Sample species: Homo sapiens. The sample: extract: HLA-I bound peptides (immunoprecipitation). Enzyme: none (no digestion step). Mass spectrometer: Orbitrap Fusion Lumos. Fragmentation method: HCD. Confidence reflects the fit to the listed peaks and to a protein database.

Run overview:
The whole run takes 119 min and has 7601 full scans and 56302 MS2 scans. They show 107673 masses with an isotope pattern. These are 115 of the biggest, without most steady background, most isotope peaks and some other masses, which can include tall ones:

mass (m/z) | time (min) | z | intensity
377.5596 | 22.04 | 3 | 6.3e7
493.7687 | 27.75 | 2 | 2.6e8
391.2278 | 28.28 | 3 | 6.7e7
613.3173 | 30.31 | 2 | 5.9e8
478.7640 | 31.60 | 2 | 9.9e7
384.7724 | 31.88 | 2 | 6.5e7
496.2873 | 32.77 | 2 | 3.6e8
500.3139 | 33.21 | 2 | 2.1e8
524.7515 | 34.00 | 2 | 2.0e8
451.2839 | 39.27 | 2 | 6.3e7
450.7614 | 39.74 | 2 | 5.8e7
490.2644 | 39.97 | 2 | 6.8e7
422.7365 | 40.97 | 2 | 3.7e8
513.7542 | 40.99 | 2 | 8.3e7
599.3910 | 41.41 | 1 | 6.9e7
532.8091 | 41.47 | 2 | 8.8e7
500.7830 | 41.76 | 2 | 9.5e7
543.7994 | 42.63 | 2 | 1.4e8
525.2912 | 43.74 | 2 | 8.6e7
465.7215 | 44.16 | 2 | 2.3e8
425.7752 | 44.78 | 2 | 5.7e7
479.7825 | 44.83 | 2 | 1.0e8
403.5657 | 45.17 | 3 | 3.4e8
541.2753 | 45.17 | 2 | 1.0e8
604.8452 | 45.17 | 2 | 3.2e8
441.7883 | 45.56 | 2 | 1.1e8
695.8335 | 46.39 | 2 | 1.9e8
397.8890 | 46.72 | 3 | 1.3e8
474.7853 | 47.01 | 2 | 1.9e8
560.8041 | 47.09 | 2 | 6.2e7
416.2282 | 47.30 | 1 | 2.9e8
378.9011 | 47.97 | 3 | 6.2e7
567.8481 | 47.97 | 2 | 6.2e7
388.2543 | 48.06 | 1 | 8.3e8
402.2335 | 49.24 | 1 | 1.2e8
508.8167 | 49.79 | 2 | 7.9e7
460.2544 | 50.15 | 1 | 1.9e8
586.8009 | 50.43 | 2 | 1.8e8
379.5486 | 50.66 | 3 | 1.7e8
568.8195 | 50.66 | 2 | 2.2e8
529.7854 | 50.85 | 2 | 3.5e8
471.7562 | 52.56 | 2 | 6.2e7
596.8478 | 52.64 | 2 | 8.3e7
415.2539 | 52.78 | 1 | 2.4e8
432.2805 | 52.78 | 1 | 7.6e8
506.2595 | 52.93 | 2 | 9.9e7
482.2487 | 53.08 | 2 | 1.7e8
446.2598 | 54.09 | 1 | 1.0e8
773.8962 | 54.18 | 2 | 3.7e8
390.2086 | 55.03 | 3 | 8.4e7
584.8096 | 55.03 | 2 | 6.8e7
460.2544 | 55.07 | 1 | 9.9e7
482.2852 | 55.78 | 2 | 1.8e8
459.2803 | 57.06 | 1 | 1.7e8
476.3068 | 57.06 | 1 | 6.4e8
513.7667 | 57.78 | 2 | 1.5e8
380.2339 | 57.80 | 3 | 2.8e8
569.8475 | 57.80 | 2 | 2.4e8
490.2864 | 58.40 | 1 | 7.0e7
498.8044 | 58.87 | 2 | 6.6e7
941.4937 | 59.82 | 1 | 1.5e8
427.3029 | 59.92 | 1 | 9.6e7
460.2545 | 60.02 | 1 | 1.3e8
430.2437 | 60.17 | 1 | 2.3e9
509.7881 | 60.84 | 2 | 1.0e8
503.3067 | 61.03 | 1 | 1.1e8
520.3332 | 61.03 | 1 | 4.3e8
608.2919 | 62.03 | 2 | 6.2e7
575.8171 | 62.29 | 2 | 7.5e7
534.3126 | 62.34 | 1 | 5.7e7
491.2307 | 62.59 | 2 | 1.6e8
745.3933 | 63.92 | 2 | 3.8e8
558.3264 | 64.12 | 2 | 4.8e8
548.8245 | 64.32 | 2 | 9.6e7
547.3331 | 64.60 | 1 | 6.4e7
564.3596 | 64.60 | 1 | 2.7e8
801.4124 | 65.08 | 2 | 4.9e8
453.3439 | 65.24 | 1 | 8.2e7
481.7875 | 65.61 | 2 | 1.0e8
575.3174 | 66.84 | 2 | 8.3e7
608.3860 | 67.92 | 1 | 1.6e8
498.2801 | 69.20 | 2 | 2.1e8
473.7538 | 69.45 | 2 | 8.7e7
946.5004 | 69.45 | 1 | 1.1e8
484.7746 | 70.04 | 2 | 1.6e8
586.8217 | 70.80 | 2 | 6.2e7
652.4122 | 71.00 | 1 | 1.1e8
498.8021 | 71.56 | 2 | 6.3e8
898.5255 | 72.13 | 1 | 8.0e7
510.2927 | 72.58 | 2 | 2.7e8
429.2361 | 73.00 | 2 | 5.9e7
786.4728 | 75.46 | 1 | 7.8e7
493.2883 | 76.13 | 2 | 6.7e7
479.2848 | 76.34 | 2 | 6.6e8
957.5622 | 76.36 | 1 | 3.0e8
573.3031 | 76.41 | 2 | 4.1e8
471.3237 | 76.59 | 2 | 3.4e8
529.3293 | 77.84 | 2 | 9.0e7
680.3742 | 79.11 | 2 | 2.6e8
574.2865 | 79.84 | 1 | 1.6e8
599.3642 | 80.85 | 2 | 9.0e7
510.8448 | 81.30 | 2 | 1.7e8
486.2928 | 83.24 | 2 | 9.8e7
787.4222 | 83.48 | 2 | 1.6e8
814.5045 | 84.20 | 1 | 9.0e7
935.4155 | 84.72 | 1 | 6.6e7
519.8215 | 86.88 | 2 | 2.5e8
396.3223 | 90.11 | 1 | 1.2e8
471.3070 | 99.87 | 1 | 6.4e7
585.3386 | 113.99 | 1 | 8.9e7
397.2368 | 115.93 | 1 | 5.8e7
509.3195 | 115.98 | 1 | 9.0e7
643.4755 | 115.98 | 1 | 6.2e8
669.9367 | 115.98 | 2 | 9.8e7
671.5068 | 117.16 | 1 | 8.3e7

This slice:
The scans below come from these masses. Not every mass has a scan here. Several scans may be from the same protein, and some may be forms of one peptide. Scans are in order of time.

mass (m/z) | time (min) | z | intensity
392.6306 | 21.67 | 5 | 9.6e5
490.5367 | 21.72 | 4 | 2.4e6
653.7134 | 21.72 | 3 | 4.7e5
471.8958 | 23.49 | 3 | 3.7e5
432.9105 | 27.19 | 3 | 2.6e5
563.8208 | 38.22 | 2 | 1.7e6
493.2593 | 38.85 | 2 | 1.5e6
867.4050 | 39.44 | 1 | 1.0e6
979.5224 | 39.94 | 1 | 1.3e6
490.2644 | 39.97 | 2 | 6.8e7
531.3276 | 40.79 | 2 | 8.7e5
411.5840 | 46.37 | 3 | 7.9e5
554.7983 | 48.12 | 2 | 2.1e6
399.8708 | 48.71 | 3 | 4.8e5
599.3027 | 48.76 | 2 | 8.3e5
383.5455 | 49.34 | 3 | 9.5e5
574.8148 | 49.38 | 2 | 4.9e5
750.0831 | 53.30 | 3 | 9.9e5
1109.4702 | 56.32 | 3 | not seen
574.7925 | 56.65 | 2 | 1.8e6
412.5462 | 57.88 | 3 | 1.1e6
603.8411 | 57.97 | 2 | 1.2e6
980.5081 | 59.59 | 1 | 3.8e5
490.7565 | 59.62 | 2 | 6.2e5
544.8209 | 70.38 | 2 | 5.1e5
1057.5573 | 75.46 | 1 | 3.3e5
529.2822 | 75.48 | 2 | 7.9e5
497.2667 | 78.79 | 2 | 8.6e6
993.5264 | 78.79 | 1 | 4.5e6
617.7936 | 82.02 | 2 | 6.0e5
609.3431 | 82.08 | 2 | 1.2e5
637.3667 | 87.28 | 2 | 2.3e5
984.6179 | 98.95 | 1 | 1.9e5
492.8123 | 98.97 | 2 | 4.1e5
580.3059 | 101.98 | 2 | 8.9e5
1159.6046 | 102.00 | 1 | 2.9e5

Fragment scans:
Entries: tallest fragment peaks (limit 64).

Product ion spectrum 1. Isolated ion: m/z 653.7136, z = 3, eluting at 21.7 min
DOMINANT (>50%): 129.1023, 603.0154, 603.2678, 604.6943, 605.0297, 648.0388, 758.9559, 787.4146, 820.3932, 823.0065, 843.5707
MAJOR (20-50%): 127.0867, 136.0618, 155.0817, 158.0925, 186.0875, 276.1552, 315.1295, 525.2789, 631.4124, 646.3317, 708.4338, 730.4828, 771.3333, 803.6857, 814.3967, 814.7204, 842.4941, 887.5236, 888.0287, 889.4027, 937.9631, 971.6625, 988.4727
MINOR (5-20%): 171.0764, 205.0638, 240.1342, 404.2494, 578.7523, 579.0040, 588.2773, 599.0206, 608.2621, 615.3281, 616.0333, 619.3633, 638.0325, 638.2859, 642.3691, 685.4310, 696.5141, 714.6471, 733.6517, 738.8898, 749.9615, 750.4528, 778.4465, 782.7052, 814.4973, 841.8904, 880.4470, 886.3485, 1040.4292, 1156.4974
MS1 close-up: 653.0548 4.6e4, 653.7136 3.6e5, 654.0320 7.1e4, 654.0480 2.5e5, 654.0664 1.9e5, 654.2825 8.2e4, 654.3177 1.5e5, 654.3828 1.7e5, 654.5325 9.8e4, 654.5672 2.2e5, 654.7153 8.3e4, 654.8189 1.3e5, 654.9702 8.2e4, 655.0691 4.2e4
Annotation: 276.1552: y2 +KE | 404.2494: y3 +K | 631.4124: y5 +KV | 730.4828: y6 +V | 843.5707: y7 +I | 971.6625: y8 +K | 708.4338: y13²⁺ | 758.9559: y14²⁺ +T | 823.0065: y15²⁺ +K | 887.5236: y16²⁺ +E | 186.0875: b2 +NA | 315.1295: b3 +E | 889.4027: b9 | 988.4727: b10 +V | 615.3281: b12²⁺ +KI | 778.4465: b15²⁺ +VKV | 842.4941: b16²⁺ +K | 749.9615: y14-H2O²⁺ | 750.4528: y14-NH3²⁺ | 814.4973: y15-NH3²⁺ | 158.0925: a2 | 648.0388: parent-NH3³⁺ | 888.0287: y16²⁺ iso1
Rank 1: NAEKTSGSNVKIVKVKKE (prob. 99%)
Source protein: ATP synthase F(1) complex subunit epsilon, mitochondrial (ATP5F1E, P56381)

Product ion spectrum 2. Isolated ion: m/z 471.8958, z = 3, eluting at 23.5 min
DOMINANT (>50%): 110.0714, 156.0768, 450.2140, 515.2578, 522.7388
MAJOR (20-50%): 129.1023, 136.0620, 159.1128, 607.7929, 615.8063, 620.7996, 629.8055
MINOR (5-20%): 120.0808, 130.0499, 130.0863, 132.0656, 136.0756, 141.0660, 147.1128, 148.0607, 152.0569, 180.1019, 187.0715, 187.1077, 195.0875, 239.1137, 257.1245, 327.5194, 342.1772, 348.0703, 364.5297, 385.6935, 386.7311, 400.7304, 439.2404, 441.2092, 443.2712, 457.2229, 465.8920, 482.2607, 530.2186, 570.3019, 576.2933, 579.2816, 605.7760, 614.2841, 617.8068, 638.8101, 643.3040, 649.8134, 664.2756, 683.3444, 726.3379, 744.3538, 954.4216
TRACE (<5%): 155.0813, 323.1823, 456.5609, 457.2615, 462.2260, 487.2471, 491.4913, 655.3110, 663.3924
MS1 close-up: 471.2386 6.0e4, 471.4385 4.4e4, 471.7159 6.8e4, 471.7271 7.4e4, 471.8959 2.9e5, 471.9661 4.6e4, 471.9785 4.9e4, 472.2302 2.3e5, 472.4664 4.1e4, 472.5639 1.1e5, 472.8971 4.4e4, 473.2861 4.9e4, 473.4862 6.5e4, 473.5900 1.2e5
Annotation: 156.0768: y1 +H | 257.1245: y2 +T | 614.2841: y5 +EDI | 385.6935: y6²⁺ +R | 450.2140: y7²⁺ +E | 187.1077: b2 +SV | 515.2578: b5 +GRD | 522.7388: b9²⁺ | 579.2816: b10²⁺ +I | 629.8055: b11²⁺ +T | 239.1137: y2-H2O | 441.2092: y7-H2O²⁺ | 605.7760: y10-NH3²⁺ | 655.3110: y11-NH3²⁺ | 620.7996: b11-H2O²⁺ | 159.1128: a2 | 465.8920: parent-H2O³⁺ | 530.2186: int. DERE | 110.0714: imm. H
Rank 1: SVGRDEREDITH (prob. 99%)
Source protein: Protein-glutamine gamma-glutamyltransferase 2 (TGM2, P21980)

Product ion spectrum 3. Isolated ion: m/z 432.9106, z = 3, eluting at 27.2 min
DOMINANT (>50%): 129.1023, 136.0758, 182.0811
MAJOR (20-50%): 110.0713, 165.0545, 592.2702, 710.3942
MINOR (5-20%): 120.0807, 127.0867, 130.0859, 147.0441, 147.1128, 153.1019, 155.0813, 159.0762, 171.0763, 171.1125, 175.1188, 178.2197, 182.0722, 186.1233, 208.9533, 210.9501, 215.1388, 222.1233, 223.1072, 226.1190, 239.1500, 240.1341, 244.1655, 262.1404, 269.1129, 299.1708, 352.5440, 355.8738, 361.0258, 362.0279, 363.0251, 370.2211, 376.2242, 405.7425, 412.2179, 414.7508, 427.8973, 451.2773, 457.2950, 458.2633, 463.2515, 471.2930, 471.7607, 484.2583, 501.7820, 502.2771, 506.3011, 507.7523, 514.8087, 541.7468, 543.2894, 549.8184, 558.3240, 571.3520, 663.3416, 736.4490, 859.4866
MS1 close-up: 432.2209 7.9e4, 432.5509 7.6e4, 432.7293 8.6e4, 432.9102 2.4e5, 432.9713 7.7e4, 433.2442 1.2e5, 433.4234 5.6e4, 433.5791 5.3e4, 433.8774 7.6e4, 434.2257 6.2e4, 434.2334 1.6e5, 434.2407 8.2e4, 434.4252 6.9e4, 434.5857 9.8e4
Annotation: 182.0811: y1 +Y | 269.1129: y2 +S | 571.3520: b5 | 414.7508: b7²⁺ +KE | 471.2930: b8²⁺ +I | 514.8087: b9²⁺ +S | 558.3240: b10²⁺ +S | 239.1500: b2-H2O | 240.1341: b2-NH3 | 120.0807: b2-H2O²⁺ | 405.7425: b7-H2O²⁺ | 458.2633: int. KEIS | 136.0758: imm. Y
Rank 1: KQKSVKEISSY (prob. 99%)
Source protein: Probable helicase senataxin (SETX, Q7Z333)

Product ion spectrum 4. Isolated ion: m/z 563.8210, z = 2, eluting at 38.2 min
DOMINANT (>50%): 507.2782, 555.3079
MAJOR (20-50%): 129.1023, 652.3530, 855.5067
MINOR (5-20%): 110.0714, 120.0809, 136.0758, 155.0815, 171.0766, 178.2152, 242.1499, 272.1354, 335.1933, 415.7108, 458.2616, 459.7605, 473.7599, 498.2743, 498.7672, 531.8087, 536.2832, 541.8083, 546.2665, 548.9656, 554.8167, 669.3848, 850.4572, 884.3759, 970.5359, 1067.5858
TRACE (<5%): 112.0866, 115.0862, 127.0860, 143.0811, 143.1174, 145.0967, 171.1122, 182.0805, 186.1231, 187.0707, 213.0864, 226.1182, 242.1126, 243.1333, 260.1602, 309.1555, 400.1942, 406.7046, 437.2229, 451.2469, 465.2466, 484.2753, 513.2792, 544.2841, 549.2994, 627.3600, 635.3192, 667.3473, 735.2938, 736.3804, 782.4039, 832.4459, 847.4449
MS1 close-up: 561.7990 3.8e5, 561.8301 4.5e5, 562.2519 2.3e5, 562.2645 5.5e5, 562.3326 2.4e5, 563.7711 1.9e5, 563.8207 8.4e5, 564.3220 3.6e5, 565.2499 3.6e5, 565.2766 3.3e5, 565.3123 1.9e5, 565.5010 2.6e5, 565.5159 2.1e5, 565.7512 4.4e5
Annotation: 260.1602: y2 +QL | 458.2616: y4 +PT | 855.5067: y7 +QLR | 970.5359: y8 +D | 272.1354: b2 +RD | 400.1942: b3 +Q | 513.2792: b4 +L | 669.3848: b5 +R | 335.1933: b5²⁺ | 498.2743: b8²⁺ +PTQ | 242.1499: y2-H2O | 243.1333: y2-NH3 | 652.3530: b5-NH3 | 850.4572: b7-NH3 | 554.8167: parent-H2O²⁺ | 555.3079: parent-NH3²⁺ | 112.0866: imm. R-NH3
Rank 1: RDQLRPTQL (prob. 99%)
Source protein: Myoferlin (MYOF, Q9NZM1)

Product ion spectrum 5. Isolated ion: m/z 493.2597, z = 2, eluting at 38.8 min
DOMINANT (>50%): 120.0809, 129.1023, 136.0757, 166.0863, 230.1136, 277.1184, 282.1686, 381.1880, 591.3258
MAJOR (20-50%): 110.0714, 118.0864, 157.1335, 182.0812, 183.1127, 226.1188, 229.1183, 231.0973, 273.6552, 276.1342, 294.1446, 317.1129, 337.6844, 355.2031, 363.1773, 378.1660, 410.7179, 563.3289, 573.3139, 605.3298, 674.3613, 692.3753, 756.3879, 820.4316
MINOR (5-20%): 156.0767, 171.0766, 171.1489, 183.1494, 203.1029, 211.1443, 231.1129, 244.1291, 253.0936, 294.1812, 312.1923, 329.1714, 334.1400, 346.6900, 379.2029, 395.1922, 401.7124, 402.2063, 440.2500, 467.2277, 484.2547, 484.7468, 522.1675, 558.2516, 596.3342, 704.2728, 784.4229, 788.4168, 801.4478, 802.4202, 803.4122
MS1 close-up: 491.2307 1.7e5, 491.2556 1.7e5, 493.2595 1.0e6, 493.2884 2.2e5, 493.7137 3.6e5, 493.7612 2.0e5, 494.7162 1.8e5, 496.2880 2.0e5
Annotation: 166.0863: y1 +F | 294.1446: y2 +Q | 395.1922: y3 +T | 605.3298: y5 +PI | 244.1291: b2 +KD | 381.1880: b3 +H | 591.3258: b5 +PI | 692.3753: b6 +T | 346.6900: b6²⁺ | 820.4316: b7 +Q | 410.7179: b7²⁺ | 276.1342: y2-H2O | 277.1184: y2-NH3 | 378.1660: y3-NH3 | 226.1188: b2-H2O | 363.1773: b3-H2O | 231.1129: b4-NH3²⁺ | 573.3139: b5-H2O | 674.3613: b6-H2O | 337.6844: b6-H2O²⁺ | 802.4202: b7-H2O | 803.4122: b7-NH3 | 401.7124: b7-H2O²⁺ | 402.2063: b7-NH3²⁺ | 563.3289: a5 | 484.2547: parent-H2O²⁺ | 484.7468: parent-NH3²⁺ | 183.1494: int. PI-CO | 211.1443: int. PI | 230.1136: int. TQ | 253.0936: int. DH | 294.1812: int. PIT-H2O | 312.1923: int. PIT | 440.2500: int. PITQ | 110.0714: imm. H | 120.0809: imm. F
Rank 1: KDHPITQF (prob. 99%)
Source protein: Vacuolar protein sorting-associated protein 8 homolog (VPS8, Q8N3P4)

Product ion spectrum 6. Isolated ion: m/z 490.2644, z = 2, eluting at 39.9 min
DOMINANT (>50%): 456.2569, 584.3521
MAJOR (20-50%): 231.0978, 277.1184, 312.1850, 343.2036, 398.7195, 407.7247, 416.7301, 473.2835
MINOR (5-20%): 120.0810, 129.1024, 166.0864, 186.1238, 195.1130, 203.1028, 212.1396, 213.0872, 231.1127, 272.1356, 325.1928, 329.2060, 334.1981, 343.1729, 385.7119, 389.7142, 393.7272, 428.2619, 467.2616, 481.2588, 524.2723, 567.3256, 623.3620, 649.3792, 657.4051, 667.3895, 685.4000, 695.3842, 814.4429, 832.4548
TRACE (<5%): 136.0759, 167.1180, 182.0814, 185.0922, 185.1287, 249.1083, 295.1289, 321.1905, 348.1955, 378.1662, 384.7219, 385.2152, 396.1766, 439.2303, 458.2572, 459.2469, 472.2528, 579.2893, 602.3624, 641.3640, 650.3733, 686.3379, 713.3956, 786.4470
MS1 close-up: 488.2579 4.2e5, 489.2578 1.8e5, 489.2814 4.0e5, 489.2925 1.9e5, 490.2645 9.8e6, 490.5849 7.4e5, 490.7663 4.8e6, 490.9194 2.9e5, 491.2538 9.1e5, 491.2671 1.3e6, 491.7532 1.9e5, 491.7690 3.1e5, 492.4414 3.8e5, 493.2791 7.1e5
Annotation: 166.0864: y1 +F | 295.1289: y2 +E | 396.1766: y3 +T | 524.2723: y4 +K | 272.1356: b2 +RD | 343.1729: b3 +A | 456.2569: b4 +L | 584.3521: b5 +K | 685.4000: b6 +T | 343.2036: b6²⁺ | 814.4429: b7 +E | 407.7247: b7²⁺ | 277.1184: y2-H2O | 378.1662: y3-H2O | 439.2303: b4-NH3 | 567.3256: b5-NH3 | 667.3895: b6-H2O | 334.1981: b6-H2O²⁺ | 398.7195: b7-H2O²⁺ | 428.2619: a4 | 657.4051: a6 | 786.4470: a7 | 481.2588: parent-H2O²⁺ | 185.1287: int. AL | 203.1028: int. TE-CO | 213.0872: int. TE-H2O | 231.0978: int. TE | 120.0810: imm. F
Rank 1: RDALKTEF (prob. 99%)
Source protein: ATP synthase F(1) complex subunit epsilon, mitochondrial (ATP5F1E, P56381) (or a close relative)

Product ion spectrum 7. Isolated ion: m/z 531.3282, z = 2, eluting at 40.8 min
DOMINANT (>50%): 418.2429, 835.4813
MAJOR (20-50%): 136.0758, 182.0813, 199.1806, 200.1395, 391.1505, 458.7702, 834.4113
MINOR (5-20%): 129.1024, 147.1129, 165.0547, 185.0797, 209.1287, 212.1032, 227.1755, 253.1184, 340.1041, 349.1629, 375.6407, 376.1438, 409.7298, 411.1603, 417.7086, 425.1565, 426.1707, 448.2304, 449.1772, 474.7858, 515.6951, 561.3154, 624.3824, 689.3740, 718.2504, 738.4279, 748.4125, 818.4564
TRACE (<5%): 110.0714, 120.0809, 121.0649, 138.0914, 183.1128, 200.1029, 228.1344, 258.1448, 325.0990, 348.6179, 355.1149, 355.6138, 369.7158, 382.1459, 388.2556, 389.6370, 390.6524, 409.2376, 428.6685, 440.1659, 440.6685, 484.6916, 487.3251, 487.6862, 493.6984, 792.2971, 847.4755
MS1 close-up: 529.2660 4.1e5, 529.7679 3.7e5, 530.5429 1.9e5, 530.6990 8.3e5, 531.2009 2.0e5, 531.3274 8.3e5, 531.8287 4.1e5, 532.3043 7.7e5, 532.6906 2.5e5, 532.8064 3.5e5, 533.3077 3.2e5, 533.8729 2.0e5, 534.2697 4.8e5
Annotation: 147.1129: y1 +K | 388.2556: y3 +LQ | 487.3251: y4 +V | 624.3824: y5 +H | 738.4279: y6 +N | 369.7158: y6²⁺ | 835.4813: y7 +P | 418.2429: y7²⁺ | 474.7858: y8²⁺ +L | 227.1755: b2 +LL | 129.1024: y1-H2O | 258.1448: y2-NH3 | 818.4564: y7-NH3 | 409.7298: y7-NH3²⁺ | 199.1806: a2 | 212.1032: int. PN | 349.1629: int. PNH | 448.2304: int. PNHV | 561.3154: int. PNHVL | 689.3740: int. PNHVLQ | 110.0714: imm. H
Rank 1: LLPNHVLQK (prob. 99%)
Source protein: Poly(A) polymerase alpha (PAPOLA, P51003)

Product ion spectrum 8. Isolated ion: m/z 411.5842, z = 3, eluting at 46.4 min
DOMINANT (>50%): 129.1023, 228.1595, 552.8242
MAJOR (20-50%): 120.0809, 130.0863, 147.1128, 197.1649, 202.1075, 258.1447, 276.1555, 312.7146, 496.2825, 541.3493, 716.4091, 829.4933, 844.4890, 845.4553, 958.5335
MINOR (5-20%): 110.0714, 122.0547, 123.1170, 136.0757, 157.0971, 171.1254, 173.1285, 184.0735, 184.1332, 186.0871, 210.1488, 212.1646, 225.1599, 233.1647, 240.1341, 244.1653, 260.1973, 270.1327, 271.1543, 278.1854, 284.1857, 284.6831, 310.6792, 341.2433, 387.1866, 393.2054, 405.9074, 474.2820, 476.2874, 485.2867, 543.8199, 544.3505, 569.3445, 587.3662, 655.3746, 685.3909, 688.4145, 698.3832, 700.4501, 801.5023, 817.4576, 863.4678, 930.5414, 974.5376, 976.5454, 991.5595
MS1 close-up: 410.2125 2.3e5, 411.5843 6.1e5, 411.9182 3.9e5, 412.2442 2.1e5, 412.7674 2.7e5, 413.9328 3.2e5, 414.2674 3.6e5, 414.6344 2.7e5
Annotation: 147.1128: y1 +K | 276.1555: y2 +E | 844.4890: y7 | 991.5595: y8 +F | 496.2825: y8²⁺ | 552.8242: y9²⁺ +L | 543.8199: b9²⁺ | 129.1023: y1-H2O | 130.0863: y1-NH3 | 258.1447: y2-H2O | 387.1866: y3-H2O | 974.5376: y8-NH3 | 225.1599: b2-NH3 | 405.9074: parent-NH3³⁺ | 474.2820: int. LFGR | 120.0809: imm. F
Rank 1: KLFGRILEEK (prob. 99%)
Source protein: D-amino-acid oxidase (DAO, P14920)

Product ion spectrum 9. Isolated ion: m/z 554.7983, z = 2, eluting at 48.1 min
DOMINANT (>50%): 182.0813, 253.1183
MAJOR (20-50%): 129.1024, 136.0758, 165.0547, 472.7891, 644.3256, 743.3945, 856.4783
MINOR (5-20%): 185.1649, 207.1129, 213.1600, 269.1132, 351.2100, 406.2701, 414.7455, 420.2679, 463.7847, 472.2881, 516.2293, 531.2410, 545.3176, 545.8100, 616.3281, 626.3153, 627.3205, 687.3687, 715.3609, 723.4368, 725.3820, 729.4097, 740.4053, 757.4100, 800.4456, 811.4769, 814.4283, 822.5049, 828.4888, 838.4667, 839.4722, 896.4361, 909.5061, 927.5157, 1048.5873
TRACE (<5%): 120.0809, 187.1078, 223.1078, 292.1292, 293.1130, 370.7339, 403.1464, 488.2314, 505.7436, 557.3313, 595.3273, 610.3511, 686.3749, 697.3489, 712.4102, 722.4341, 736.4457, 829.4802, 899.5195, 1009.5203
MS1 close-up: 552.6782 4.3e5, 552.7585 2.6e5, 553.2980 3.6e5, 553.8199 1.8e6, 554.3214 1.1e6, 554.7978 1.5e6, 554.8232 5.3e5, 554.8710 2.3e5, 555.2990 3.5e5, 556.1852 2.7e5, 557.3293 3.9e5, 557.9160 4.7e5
Annotation: 182.0813: y1 +Y | 253.1183: y2 +A | 896.4361: y8 | 1009.5203: y9 +L | 213.1600: b2 +VL | 557.3313: b5 +KTD | 686.3749: b6 +E | 743.3945: b7 +G | 856.4783: b8 +I | 927.5157: b9 +A | 725.3820: b7-H2O | 838.4667: b8-H2O | 909.5061: b9-H2O | 185.1649: a2 | 828.4888: a8 | 899.5195: a9 | 403.1464: int. TDEG | 136.0758: imm. Y
Rank 1: VLKTDEGIAY (prob. 99%)
Source protein: Peroxiredoxin-2 (PRDX2, P32119)

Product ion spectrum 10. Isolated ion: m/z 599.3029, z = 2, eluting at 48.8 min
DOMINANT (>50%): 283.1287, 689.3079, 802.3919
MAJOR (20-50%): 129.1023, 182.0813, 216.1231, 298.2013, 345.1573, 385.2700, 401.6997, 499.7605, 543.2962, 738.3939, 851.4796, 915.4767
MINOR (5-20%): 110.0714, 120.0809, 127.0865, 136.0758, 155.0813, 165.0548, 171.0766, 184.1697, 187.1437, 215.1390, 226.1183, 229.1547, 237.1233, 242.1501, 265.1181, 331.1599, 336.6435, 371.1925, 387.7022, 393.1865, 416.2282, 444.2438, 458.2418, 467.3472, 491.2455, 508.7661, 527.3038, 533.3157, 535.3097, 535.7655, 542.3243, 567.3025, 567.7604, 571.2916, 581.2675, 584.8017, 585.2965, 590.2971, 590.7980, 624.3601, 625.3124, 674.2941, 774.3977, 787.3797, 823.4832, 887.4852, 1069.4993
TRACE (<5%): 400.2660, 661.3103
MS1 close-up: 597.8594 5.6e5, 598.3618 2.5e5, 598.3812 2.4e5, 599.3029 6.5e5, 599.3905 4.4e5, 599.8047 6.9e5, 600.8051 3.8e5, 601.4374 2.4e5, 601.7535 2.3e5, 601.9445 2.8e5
Annotation: 182.0813: y1 +Y | 283.1287: y2 +T | 1069.4993: y8 | 689.3079: b5 | 345.1573: b5²⁺ | 802.3919: b6 +I | 401.6997: b6²⁺ | 915.4767: b7 +I | 458.2418: b7²⁺ | 508.7661: b8²⁺ +T | 265.1181: y2-H2O | 625.3124: b5-CH4SO | 336.6435: b5-NH3²⁺ | 738.3939: b6-CH4SO | 393.1865: b6-NH3²⁺ | 851.4796: b7-CH4SO | 499.7605: b8-H2O²⁺ | 661.3103: a5 | 774.3977: a6 | 887.4852: a7 | 567.3025: parent-CH4SO²⁺ | 590.2971: parent-H2O²⁺ | 187.1437: int. IT-CO | 215.1390: int. IT | 110.0714: imm. H | 120.0809: imm. F | 136.0758: imm. Y | 590.7980: parent-H2O²⁺ iso1
Rank 1: KFM[Oxidation]EHIITY (prob. 99%)
Source protein: Phosphatidate phosphatase LPIN2 (LPIN2, Q92539)

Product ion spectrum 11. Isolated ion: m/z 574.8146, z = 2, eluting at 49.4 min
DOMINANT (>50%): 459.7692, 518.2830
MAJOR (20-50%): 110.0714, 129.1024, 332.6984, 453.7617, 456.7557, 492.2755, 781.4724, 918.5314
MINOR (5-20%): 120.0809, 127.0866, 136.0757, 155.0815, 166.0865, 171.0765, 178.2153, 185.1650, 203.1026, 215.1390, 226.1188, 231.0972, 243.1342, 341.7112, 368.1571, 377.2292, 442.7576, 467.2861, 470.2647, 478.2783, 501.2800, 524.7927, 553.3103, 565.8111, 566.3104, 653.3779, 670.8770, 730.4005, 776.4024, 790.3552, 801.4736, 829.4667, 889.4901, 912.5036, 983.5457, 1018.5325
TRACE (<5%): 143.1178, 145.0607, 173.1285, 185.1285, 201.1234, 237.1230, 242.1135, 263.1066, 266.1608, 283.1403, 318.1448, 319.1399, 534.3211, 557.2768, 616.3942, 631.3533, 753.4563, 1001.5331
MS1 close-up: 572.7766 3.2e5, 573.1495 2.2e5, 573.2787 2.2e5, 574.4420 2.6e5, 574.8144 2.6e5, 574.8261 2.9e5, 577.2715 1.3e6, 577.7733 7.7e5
Annotation: 166.0865: y1 +F | 237.1230: y2 +A | 653.3779: y5 +RFL | 781.4724: y6 +K | 918.5314: y7 +H | 459.7692: y7²⁺ | 231.0972: b2 +TE | 368.1571: b3 +H | 912.5036: b7 | 456.7557: b7²⁺ | 983.5457: b8 +A | 492.2755: b8²⁺ | 203.1026: a2 | 565.8111: parent-H2O²⁺ | 110.0714: imm. H | 120.0809: imm. F
Rank 1: TEHKRFLAF (prob. 99%)
Source protein: RWD domain-containing protein 3 (RWDD3, Q9Y3V2)

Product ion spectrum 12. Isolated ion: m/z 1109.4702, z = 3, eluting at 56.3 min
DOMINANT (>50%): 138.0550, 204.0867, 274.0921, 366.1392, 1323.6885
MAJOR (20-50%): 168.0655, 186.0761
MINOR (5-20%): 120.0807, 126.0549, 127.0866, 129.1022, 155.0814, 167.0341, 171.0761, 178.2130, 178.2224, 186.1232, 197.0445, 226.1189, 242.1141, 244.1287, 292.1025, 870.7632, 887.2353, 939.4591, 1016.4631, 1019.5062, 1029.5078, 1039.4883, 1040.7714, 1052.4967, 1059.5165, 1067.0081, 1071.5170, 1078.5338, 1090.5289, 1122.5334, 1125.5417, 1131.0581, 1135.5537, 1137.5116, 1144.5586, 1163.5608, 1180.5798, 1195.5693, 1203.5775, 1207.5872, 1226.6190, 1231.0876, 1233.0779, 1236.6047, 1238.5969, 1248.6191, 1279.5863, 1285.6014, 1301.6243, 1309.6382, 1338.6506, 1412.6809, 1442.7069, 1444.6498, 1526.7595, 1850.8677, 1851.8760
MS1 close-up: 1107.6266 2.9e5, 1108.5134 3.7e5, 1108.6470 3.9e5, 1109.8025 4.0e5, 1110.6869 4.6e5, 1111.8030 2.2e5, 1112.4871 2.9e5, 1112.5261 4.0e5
Annotation: no assignments
Rank 1: no reliable match

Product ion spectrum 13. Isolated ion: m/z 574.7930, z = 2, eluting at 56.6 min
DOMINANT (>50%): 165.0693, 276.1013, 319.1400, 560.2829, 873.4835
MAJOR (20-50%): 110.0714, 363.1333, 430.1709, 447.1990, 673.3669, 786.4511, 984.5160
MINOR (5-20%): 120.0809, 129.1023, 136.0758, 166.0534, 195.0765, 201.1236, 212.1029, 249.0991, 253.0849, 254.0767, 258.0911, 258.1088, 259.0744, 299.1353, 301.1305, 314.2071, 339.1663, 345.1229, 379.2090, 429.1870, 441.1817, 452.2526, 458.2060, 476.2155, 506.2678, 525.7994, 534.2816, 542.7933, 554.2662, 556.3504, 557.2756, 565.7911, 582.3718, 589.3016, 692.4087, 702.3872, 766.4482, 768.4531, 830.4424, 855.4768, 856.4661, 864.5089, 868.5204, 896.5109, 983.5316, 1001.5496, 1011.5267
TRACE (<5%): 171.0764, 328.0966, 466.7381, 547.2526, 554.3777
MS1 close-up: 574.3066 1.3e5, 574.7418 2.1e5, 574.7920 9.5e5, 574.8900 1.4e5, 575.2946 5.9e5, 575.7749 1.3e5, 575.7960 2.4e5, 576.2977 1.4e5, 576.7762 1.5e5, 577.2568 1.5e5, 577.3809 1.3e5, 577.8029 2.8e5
Annotation: 319.1400: y2 +HY | 447.1990: y3 +Q | 560.2829: y4 +L | 673.3669: y5 +I | 786.4511: y6 +L | 873.4835: y7 +S | 1001.5496: y8 +Q | 276.1013: b2 +M[Oxidation]Q | 363.1333: b3 +S | 476.2155: b4 +L | 589.3016: b5 +I | 702.3872: b6 +L | 830.4424: b7 +Q | 301.1305: y2-H2O | 429.1870: y3-H2O | 430.1709: y3-NH3 | 855.4768: y7-H2O | 983.5316: y8-H2O | 984.5160: y8-NH3 | 212.1029: b2-CH4SO | 258.0911: b2-H2O | 259.0744: b2-NH3 | 299.1353: b3-CH4SO | 345.1229: b3-H2O | 458.2060: b4-H2O | 766.4482: b7-CH4SO | 542.7933: parent-CH4SO²⁺ | 565.7911: parent-H2O²⁺ | 201.1236: int. SL | 314.2071: int. SLI | 379.2090: int. LQH | 110.0714: imm. H | 136.0758: imm. Y
Rank 1: M[Oxidation]QSLILQHY (prob. 99%)
Source protein: ATP-binding cassette sub-family C member 3 (ABCC3, O15438)

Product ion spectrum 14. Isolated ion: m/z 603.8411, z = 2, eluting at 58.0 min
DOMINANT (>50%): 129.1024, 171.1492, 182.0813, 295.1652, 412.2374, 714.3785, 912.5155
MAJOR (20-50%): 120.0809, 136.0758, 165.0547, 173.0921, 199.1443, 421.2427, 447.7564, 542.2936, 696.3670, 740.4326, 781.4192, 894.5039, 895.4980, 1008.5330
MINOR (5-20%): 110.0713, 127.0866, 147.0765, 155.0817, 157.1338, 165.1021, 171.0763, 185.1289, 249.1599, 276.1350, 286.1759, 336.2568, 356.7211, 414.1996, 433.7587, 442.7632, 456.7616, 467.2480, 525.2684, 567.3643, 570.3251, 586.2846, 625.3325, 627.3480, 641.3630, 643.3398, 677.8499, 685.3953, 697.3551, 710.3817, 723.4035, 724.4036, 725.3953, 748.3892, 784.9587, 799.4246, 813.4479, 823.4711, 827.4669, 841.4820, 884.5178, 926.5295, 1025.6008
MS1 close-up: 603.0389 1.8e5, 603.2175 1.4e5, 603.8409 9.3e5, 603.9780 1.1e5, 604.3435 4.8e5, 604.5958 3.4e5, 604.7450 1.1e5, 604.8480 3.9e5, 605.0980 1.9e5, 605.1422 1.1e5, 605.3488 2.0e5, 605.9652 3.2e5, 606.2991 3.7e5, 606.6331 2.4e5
Annotation: 182.0813: y1 +Y | 295.1652: y2 +L | 467.2480: y4 +TA | 1008.5330: y9 | 199.1443: b2 +VV | 570.3251: b5 +KNE | 627.3480: b6 +G | 740.4326: b7 +I | 841.4820: b8 +T | 421.2427: b8²⁺ | 912.5155: b9 +A | 456.7616: b9²⁺ | 1025.6008: b10 +L | 748.3892: y7-H2O | 723.4035: b7-NH3 | 823.4711: b8-H2O | 412.2374: b8-H2O²⁺ | 894.5039: b9-H2O | 447.7564: b9-H2O²⁺ | 171.1492: a2 | 884.5178: a9 | 155.0817: int. TA-H2O | 157.1338: int. AL-CO | 173.0921: int. TA | 185.1289: int. AL | 286.1759: int. ITA | 414.1996: int. NEGI | 136.0758: imm. Y
Rank 1: VVKNEGITALY (prob. 99%)
Source protein: Mitochondrial ornithine transporter 1 (SLC25A15, Q9Y619)

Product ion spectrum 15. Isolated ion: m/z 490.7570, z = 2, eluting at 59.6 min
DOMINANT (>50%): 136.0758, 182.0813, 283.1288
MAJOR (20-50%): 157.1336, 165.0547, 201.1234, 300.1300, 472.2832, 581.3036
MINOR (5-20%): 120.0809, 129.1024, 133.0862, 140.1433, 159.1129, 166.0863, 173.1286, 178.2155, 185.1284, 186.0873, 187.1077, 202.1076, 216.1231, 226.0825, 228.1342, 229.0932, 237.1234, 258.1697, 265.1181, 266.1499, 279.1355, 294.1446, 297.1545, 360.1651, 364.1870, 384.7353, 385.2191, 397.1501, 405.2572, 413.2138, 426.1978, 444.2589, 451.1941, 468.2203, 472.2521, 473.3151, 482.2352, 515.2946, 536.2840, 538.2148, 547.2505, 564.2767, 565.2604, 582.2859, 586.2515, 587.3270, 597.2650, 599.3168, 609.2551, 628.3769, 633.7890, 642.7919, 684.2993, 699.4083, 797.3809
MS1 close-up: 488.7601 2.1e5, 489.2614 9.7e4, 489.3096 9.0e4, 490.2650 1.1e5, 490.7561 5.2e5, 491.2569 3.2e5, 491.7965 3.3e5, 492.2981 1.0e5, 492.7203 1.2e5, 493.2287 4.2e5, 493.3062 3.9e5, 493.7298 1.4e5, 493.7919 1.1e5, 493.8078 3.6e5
Annotation: 182.0813: y1 +Y | 283.1288: y2 +T | 186.0873: b2 +AN | 300.1300: b3 +N | 413.2138: b4 +L | 599.3168: b6 +SV | 265.1181: y2-H2O | 364.1870: y3-H2O | 581.3036: b6-H2O | 582.2859: b6-NH3 | 385.2191: a4 | 136.0758: imm. Y
Rank 1: ANNLSVVTY (prob. 99%)
Source protein: Protein ILRUN (ILRUN, Q9H6K1)

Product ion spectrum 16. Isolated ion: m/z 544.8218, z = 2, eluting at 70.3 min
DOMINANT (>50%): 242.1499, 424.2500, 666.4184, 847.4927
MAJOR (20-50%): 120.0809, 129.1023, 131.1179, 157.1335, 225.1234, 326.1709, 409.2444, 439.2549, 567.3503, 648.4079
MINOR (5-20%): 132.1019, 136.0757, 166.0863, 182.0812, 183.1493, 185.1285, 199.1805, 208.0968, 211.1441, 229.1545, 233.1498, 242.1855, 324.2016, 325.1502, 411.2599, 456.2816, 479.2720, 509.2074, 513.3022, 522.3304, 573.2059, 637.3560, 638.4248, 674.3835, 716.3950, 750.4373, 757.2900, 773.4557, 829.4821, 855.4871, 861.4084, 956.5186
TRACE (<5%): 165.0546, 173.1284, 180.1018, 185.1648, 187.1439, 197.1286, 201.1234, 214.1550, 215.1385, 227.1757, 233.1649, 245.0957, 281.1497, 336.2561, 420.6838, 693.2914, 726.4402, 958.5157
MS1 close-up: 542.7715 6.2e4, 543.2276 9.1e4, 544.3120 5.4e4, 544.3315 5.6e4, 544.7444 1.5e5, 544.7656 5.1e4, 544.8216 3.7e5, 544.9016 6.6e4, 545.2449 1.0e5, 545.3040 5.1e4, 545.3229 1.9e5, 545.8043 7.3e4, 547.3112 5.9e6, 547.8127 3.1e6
Annotation: 182.0812: y1 +Y | 281.1497: y2 +V | 409.2444: y3 +K | 522.3304: y4 +I | 637.3560: y5 +D | 750.4373: y6 +L | 847.4927: y7 +P | 424.2500: y7²⁺ | 242.1499: b2 +LQ | 829.4821: y7-H2O | 958.5157: y8-NH3 | 479.2720: y8-H2O²⁺ | 225.1234: b2-NH3 | 214.1550: a2 | 326.1709: int. PLD | 439.2549: int. PLDI | 456.2816: int. DIKV | 567.3503: int. PLDIK | 666.4184: int. PLDIKV | 136.0757: imm. Y
Rank 1: LQPLDIKVY (prob. 99%)
Source protein: D-amino-acid oxidase (DAO, P14920)

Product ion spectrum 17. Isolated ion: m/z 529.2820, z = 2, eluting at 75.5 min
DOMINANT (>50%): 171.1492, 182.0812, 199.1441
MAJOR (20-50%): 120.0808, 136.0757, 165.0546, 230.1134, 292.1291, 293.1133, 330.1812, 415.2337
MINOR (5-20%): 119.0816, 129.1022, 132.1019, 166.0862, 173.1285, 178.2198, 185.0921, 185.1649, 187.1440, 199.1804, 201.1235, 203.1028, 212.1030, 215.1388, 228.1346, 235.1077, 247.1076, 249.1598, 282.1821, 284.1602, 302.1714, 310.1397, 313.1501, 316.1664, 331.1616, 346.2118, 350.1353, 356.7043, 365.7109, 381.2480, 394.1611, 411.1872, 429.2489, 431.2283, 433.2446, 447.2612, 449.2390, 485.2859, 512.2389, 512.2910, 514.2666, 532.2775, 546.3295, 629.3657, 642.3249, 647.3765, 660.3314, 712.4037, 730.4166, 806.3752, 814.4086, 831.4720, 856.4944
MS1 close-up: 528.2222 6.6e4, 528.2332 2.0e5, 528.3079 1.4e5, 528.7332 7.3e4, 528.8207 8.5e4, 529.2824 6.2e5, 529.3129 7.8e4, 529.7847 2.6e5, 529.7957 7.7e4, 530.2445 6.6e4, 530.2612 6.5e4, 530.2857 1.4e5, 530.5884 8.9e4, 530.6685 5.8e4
Annotation: 182.0812: y1 +Y | 310.1397: y2 +Q | 411.1872: y3 +T | 512.2389: y4 +T | 199.1441: b2 +VV | 346.2118: b3 +F | 433.2446: b4 +S | 546.3295: b5 +I | 647.3765: b6 +T | 292.1291: y2-H2O | 293.1133: y2-NH3 | 394.1611: y3-NH3 | 415.2337: b4-H2O | 629.3657: b6-H2O | 730.4166: b7-H2O | 171.1492: a2 | 173.1285: int. SI-CO | 185.0921: int. TT-H2O | 187.1440: int. IT-CO | 201.1235: int. SI | 203.1028: int. TT | 212.1030: int. TQ-H2O | 215.1388: int. IT | 230.1134: int. TQ | 235.1077: int. FS | 284.1602: int. SIT-H2O | 302.1714: int. SIT | 313.1501: int. TTQ-H2O | 331.1616: int. TTQ | 447.2612: int. VFSI | 449.2390: int. FSIT | 120.0808: imm. F | 136.0757: imm. Y
Rank 1: VVFSITTQY (prob. 99%)
Source protein: Phosphatidate phosphatase LPIN2 (LPIN2, Q92539)

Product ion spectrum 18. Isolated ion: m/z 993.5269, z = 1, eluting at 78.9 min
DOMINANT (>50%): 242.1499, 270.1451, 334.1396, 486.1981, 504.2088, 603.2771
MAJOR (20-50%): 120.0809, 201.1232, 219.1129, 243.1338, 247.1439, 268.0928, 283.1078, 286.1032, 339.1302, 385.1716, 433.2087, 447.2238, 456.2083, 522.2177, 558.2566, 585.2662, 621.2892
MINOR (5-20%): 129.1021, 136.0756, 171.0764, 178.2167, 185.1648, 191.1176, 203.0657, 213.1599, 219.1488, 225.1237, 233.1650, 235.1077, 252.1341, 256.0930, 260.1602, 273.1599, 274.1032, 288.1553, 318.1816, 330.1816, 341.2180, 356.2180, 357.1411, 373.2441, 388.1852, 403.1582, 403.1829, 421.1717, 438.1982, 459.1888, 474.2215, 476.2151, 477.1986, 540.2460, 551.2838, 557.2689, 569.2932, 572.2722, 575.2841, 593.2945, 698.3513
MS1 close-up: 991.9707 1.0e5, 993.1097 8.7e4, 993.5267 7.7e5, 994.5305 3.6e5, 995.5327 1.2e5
Annotation: 260.1602: y2 +QL | 373.2441: y3 +L | 219.1129: b2 +FA | 334.1396: b3 +D | 421.1717: b4 +S | 522.2177: b5 +T | 621.2892: b6 +V | 242.1499: y2-H2O | 403.1582: b4-H2O | 504.2088: b5-H2O | 603.2771: b6-H2O | 191.1176: a2 | 593.2945: a6 | 256.0930: int. ADS-H2O | 270.1451: int. STV-H2O | 274.1032: int. ADS | 288.1553: int. STV | 341.2180: int. VLQ | 403.1829: int. DSTV | 120.0809: imm. F
Rank 1: FADSTVLQL (prob. 95%)
Source protein: Nucleoside diphosphate phosphatase ENTPD5 (ENTPD5, O75356)

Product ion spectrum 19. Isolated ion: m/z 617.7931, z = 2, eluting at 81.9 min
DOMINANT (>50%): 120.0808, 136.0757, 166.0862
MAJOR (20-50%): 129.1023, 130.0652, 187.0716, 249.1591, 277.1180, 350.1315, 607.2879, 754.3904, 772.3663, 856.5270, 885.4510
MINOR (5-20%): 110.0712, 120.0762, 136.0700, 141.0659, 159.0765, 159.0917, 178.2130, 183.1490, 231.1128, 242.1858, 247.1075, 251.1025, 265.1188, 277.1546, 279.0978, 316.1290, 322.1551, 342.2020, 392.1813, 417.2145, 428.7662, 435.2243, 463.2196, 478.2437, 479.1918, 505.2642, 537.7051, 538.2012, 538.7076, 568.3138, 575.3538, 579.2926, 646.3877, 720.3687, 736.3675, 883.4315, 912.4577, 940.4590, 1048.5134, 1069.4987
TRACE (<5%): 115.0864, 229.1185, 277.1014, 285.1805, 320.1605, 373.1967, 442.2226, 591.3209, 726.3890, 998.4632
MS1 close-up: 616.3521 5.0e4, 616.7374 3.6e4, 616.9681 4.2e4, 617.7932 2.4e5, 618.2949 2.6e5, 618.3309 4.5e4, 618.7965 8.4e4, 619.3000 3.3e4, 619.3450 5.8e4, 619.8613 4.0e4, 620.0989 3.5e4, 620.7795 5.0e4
Annotation: 166.0862: y1 +F | 772.3663: y5 | 885.4510: y6 +I | 1048.5134: y7 +Y | 187.0716: b2 +AD | 350.1315: b3 +Y | 463.2196: b4 +I | 940.4590: b7 +KYW | 1069.4987: b8 +E | 277.1180: y2-H2O | 736.3675: b6-H2O | 159.0765: a2 | 435.2243: a4 | 912.4577: a7 | 242.1858: int. IK | 249.1591: int. YI-CO | 251.1025: int. DY-CO | 277.1546: int. YI | 279.0978: int. DY | 316.1290: int. WE | 392.1813: int. DYI | 478.2437: int. KYW | 479.1918: int. YWE | 568.3138: int. YIKY | 607.2879: int. KYWE | 120.0808: imm. F | 136.0757: imm. Y | 159.0917: imm. W
Rank 1: ADYIKYWEF (prob. 99%)
Source protein: Probable helicase senataxin (SETX, Q7Z333)

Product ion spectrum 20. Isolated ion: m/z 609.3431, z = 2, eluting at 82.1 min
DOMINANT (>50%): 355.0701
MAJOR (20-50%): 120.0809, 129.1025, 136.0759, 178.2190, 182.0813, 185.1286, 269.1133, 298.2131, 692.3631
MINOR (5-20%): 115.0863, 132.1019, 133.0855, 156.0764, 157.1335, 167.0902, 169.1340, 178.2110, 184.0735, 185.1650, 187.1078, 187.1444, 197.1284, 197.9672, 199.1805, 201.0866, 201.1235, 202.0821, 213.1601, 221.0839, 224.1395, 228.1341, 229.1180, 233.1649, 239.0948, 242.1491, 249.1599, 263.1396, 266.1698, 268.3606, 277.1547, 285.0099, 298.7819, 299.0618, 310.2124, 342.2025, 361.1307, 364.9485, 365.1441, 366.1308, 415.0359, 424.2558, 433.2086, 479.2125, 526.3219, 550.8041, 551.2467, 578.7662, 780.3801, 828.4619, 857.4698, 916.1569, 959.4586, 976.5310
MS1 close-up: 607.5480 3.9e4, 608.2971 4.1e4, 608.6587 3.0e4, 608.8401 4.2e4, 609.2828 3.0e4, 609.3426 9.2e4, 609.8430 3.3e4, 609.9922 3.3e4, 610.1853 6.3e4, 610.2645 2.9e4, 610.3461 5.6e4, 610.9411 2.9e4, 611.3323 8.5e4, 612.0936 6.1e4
Annotation: 182.0813: y1 +Y | 269.1133: y2 +S | 692.3631: y6 | 185.1286: b2 +AL | 298.2131: b3 +L | 526.3219: b5 +VE | 365.1441: y3-H2O | 366.1308: y3-NH3 | 479.2125: y4-NH3 | 157.1335: a2 | 310.2124: int. PVI | 342.2025: int. LVE | 424.2558: int. PVIN | 136.0759: imm. Y
Rank 1: ALLVEPVINSY (prob. 90%)
Source protein: Protein-glutamine gamma-glutamyltransferase 2 (TGM2, P21980)

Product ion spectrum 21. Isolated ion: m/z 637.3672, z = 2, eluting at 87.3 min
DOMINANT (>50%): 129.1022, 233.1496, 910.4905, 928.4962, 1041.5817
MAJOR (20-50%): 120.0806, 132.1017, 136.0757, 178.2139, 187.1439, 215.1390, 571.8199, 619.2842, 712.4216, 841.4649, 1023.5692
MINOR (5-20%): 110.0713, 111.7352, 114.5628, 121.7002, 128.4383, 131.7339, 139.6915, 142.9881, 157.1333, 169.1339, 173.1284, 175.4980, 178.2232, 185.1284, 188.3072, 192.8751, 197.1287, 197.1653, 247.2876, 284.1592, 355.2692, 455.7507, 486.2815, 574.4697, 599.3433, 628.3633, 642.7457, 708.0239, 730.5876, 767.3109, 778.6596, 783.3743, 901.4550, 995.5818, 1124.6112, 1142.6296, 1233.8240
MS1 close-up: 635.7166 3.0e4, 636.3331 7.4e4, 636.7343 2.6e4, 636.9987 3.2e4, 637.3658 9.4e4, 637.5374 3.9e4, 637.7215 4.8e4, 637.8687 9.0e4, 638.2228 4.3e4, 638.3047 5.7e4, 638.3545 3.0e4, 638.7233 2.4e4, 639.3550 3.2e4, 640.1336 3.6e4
Annotation: 132.1017: y1 +L | 233.1496: y2 +T | 355.2692: b3 +KLL | 599.3433: b5 +DE | 712.4216: b6 +I | 841.4649: b7 +E | 928.4962: b8 +S | 1041.5817: b9 +L | 1142.6296: b10 +T | 571.8199: b10²⁺ | 215.1390: y2-H2O | 901.4550: y8-H2O | 910.4905: b8-H2O | 455.7507: b8-H2O²⁺ | 1023.5692: b9-H2O | 1124.6112: b10-H2O | 628.3633: parent-H2O²⁺
Rank 1: KLLDEIESLTL (prob. 99%)
Source protein: Rab11 family-interacting protein 3 (RAB11FIP3, O75154)

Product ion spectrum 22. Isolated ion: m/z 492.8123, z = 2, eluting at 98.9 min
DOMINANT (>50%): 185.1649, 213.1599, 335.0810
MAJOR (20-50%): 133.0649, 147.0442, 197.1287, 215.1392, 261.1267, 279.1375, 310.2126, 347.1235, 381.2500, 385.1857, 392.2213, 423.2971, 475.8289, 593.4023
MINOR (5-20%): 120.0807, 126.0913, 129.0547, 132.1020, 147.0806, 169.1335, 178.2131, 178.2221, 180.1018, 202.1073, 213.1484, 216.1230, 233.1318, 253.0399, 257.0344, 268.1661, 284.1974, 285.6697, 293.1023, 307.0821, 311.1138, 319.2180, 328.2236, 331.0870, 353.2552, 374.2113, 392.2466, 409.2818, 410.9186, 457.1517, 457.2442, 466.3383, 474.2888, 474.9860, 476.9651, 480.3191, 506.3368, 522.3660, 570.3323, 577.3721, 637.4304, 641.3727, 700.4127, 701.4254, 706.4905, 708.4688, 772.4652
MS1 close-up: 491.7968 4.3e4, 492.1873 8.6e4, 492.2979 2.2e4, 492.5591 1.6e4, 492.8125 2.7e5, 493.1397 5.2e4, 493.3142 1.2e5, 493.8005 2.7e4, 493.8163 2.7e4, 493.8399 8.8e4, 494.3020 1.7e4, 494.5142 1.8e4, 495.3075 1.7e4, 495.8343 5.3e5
Annotation: 132.1020: y1 +L | 279.1375: y2 +M[Oxidation] | 392.2213: y3 +L | 701.4254: y6 +PVI | 772.4652: y7 +A | 213.1599: b2 +VL | 284.1974: b3 +A | 381.2500: b4 +P | 480.3191: b5 +V | 593.4023: b6 +I | 706.4905: b7 +L | 215.1392: y2-CH4SO | 261.1267: y2-H2O | 328.2236: y3-CH4SO | 374.2113: y3-H2O | 637.4304: y6-CH4SO | 708.4688: y7-CH4SO | 185.1649: a2 | 353.2552: a4 | 268.1661: int. APV | 310.2126: int. PVI | 423.2971: int. PVIL | 570.3323: int. PVILM[Oxidation]
Rank 1: VLAPVILM[Oxidation]L (prob. 99%)
Source protein: ATP-binding cassette sub-family C member 3 (ABCC3, O15438)

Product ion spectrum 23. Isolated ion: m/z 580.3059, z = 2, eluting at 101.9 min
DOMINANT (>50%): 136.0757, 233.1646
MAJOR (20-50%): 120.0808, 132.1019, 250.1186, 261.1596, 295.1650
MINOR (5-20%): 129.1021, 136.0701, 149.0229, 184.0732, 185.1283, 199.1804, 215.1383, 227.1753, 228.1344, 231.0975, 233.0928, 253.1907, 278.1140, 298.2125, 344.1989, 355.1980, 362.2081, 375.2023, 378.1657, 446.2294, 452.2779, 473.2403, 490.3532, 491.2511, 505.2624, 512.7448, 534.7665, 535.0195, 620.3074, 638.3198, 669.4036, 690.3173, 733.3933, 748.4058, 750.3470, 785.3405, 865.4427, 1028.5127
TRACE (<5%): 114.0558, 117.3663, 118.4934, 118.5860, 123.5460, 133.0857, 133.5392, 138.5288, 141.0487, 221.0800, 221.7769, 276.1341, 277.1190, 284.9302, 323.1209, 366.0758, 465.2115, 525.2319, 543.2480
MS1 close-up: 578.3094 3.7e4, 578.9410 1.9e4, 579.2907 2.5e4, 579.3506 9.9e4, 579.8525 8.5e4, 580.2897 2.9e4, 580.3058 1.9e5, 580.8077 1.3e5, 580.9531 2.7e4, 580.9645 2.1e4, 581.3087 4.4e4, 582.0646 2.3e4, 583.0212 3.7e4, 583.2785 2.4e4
Annotation: 132.1019: y1 +I | 295.1650: y2 +Y | 261.1596: b2 +FL | 362.2081: b3 +T | 491.2511: b4 +E | 638.3198: b5 +F | 865.4427: b7 +IN | 1028.5127: b8 +Y | 505.2624: y4-NH3 | 344.1989: b3-H2O | 473.2403: b4-H2O | 620.3074: b5-H2O | 733.3933: b6-H2O | 233.1646: a2 | 215.1383: int. LT | 228.1344: int. IN | 231.0975: int. TE | 250.1186: int. NY-CO | 277.1190: int. EF | 278.1140: int. NY | 375.2023: int. FIN | 378.1657: int. TEF | 120.0808: imm. F | 136.0757: imm. Y
Rank 1: FLTEFINYI (prob. 99%)
Source protein: DDRGK domain-containing protein 1 (DDRGK1, Q96HY6)

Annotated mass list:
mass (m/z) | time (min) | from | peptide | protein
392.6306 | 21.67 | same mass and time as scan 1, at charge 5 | NAEKTSGSNVKIVKVKKE | ATP5F1E
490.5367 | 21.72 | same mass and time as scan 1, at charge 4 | NAEKTSGSNVKIVKVKKE | ATP5F1E
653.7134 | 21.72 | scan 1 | NAEKTSGSNVKIVKVKKE | ATP5F1E
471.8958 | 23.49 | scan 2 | SVGRDEREDITH | TGM2
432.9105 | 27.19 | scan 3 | KQKSVKEISSY | SETX
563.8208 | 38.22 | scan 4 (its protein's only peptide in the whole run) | RDQLRPTQL | MYOF (rests on one peptide)
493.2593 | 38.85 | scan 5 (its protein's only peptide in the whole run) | KDHPITQF | VPS8 (rests on one peptide)
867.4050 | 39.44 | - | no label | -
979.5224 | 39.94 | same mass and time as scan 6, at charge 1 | RDALKTEF | ATP5F1E (or a close relative)
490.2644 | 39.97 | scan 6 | RDALKTEF | ATP5F1E (or a close relative)
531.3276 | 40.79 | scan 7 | LLPNHVLQK | PAPOLA
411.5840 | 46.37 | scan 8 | KLFGRILEEK | DAO
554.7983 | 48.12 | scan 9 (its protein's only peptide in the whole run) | VLKTDEGIAY | PRDX2 (rests on one peptide)
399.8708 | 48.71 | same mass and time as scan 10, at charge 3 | KFM[Oxidation]EHIITY | LPIN2
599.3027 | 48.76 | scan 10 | KFM[Oxidation]EHIITY | LPIN2
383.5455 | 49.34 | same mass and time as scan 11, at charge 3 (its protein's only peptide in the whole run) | TEHKRFLAF | RWDD3 (rests on one peptide)
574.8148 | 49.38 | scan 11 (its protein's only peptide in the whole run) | TEHKRFLAF | RWDD3 (rests on one peptide)
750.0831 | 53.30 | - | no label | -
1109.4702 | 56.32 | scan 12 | no label | -
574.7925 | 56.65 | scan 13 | M[Oxidation]QSLILQHY | ABCC3
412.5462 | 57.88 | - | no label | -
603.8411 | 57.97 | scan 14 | VVKNEGITALY | SLC25A15
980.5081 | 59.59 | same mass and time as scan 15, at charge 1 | ANNLSVVTY | ILRUN
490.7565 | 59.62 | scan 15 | ANNLSVVTY | ILRUN
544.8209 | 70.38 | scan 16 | LQPLDIKVY | DAO
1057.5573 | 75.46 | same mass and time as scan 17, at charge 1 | VVFSITTQY | LPIN2
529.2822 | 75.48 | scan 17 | VVFSITTQY | LPIN2
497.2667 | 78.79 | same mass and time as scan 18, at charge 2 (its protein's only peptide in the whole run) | FADSTVLQL | ENTPD5 (rests on one peptide)
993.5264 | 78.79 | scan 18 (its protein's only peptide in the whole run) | FADSTVLQL | ENTPD5 (rests on one peptide)
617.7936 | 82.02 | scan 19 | ADYIKYWEF | SETX
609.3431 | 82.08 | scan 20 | ALLVEPVINSY | TGM2
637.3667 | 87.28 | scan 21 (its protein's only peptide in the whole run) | KLLDEIESLTL | RAB11FIP3 (rests on one peptide)
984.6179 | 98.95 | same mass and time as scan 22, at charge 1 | VLAPVILM[Oxidation]L | ABCC3
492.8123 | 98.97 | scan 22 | VLAPVILM[Oxidation]L | ABCC3
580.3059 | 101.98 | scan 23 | FLTEFINYI | DDRGK1
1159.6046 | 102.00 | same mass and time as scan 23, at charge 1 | FLTEFINYI | DDRGK1

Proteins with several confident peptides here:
- Scans 1 and 6: 2 peptides of ATP synthase F(1) complex subunit epsilon, mitochondrial (ATP5F1E, P56381). These scans cover residues 24-31 and 34-51 of its 51 residues. 1 of the peptides could also come from a close relative.
- Scans 2 and 20: 2 peptides of Protein-glutamine gamma-glutamyltransferase 2 (TGM2, P21980). These scans cover residues 430-441 and 565-575 of its 687 residues.
- Scans 3 and 19: 2 peptides of Probable helicase senataxin (SETX, Q7Z333). These scans cover residues 711-721 and 1782-1790 of its 2677 residues.
- Scans 8 and 16: 2 peptides of D-amino-acid oxidase (DAO, P14920). These scans cover residues 27-35 and 328-337 of its 347 residues.
- Scans 10 and 17: 2 peptides of Phosphatidate phosphatase LPIN2 (LPIN2, Q92539). These scans cover residues 487-495 and 658-666 of its 896 residues.
- Scans 13 and 22: 2 peptides of ATP-binding cassette sub-family C member 3 (ABCC3, O15438). These scans cover residues 362-370 and 1082-1090 of its 1527 residues.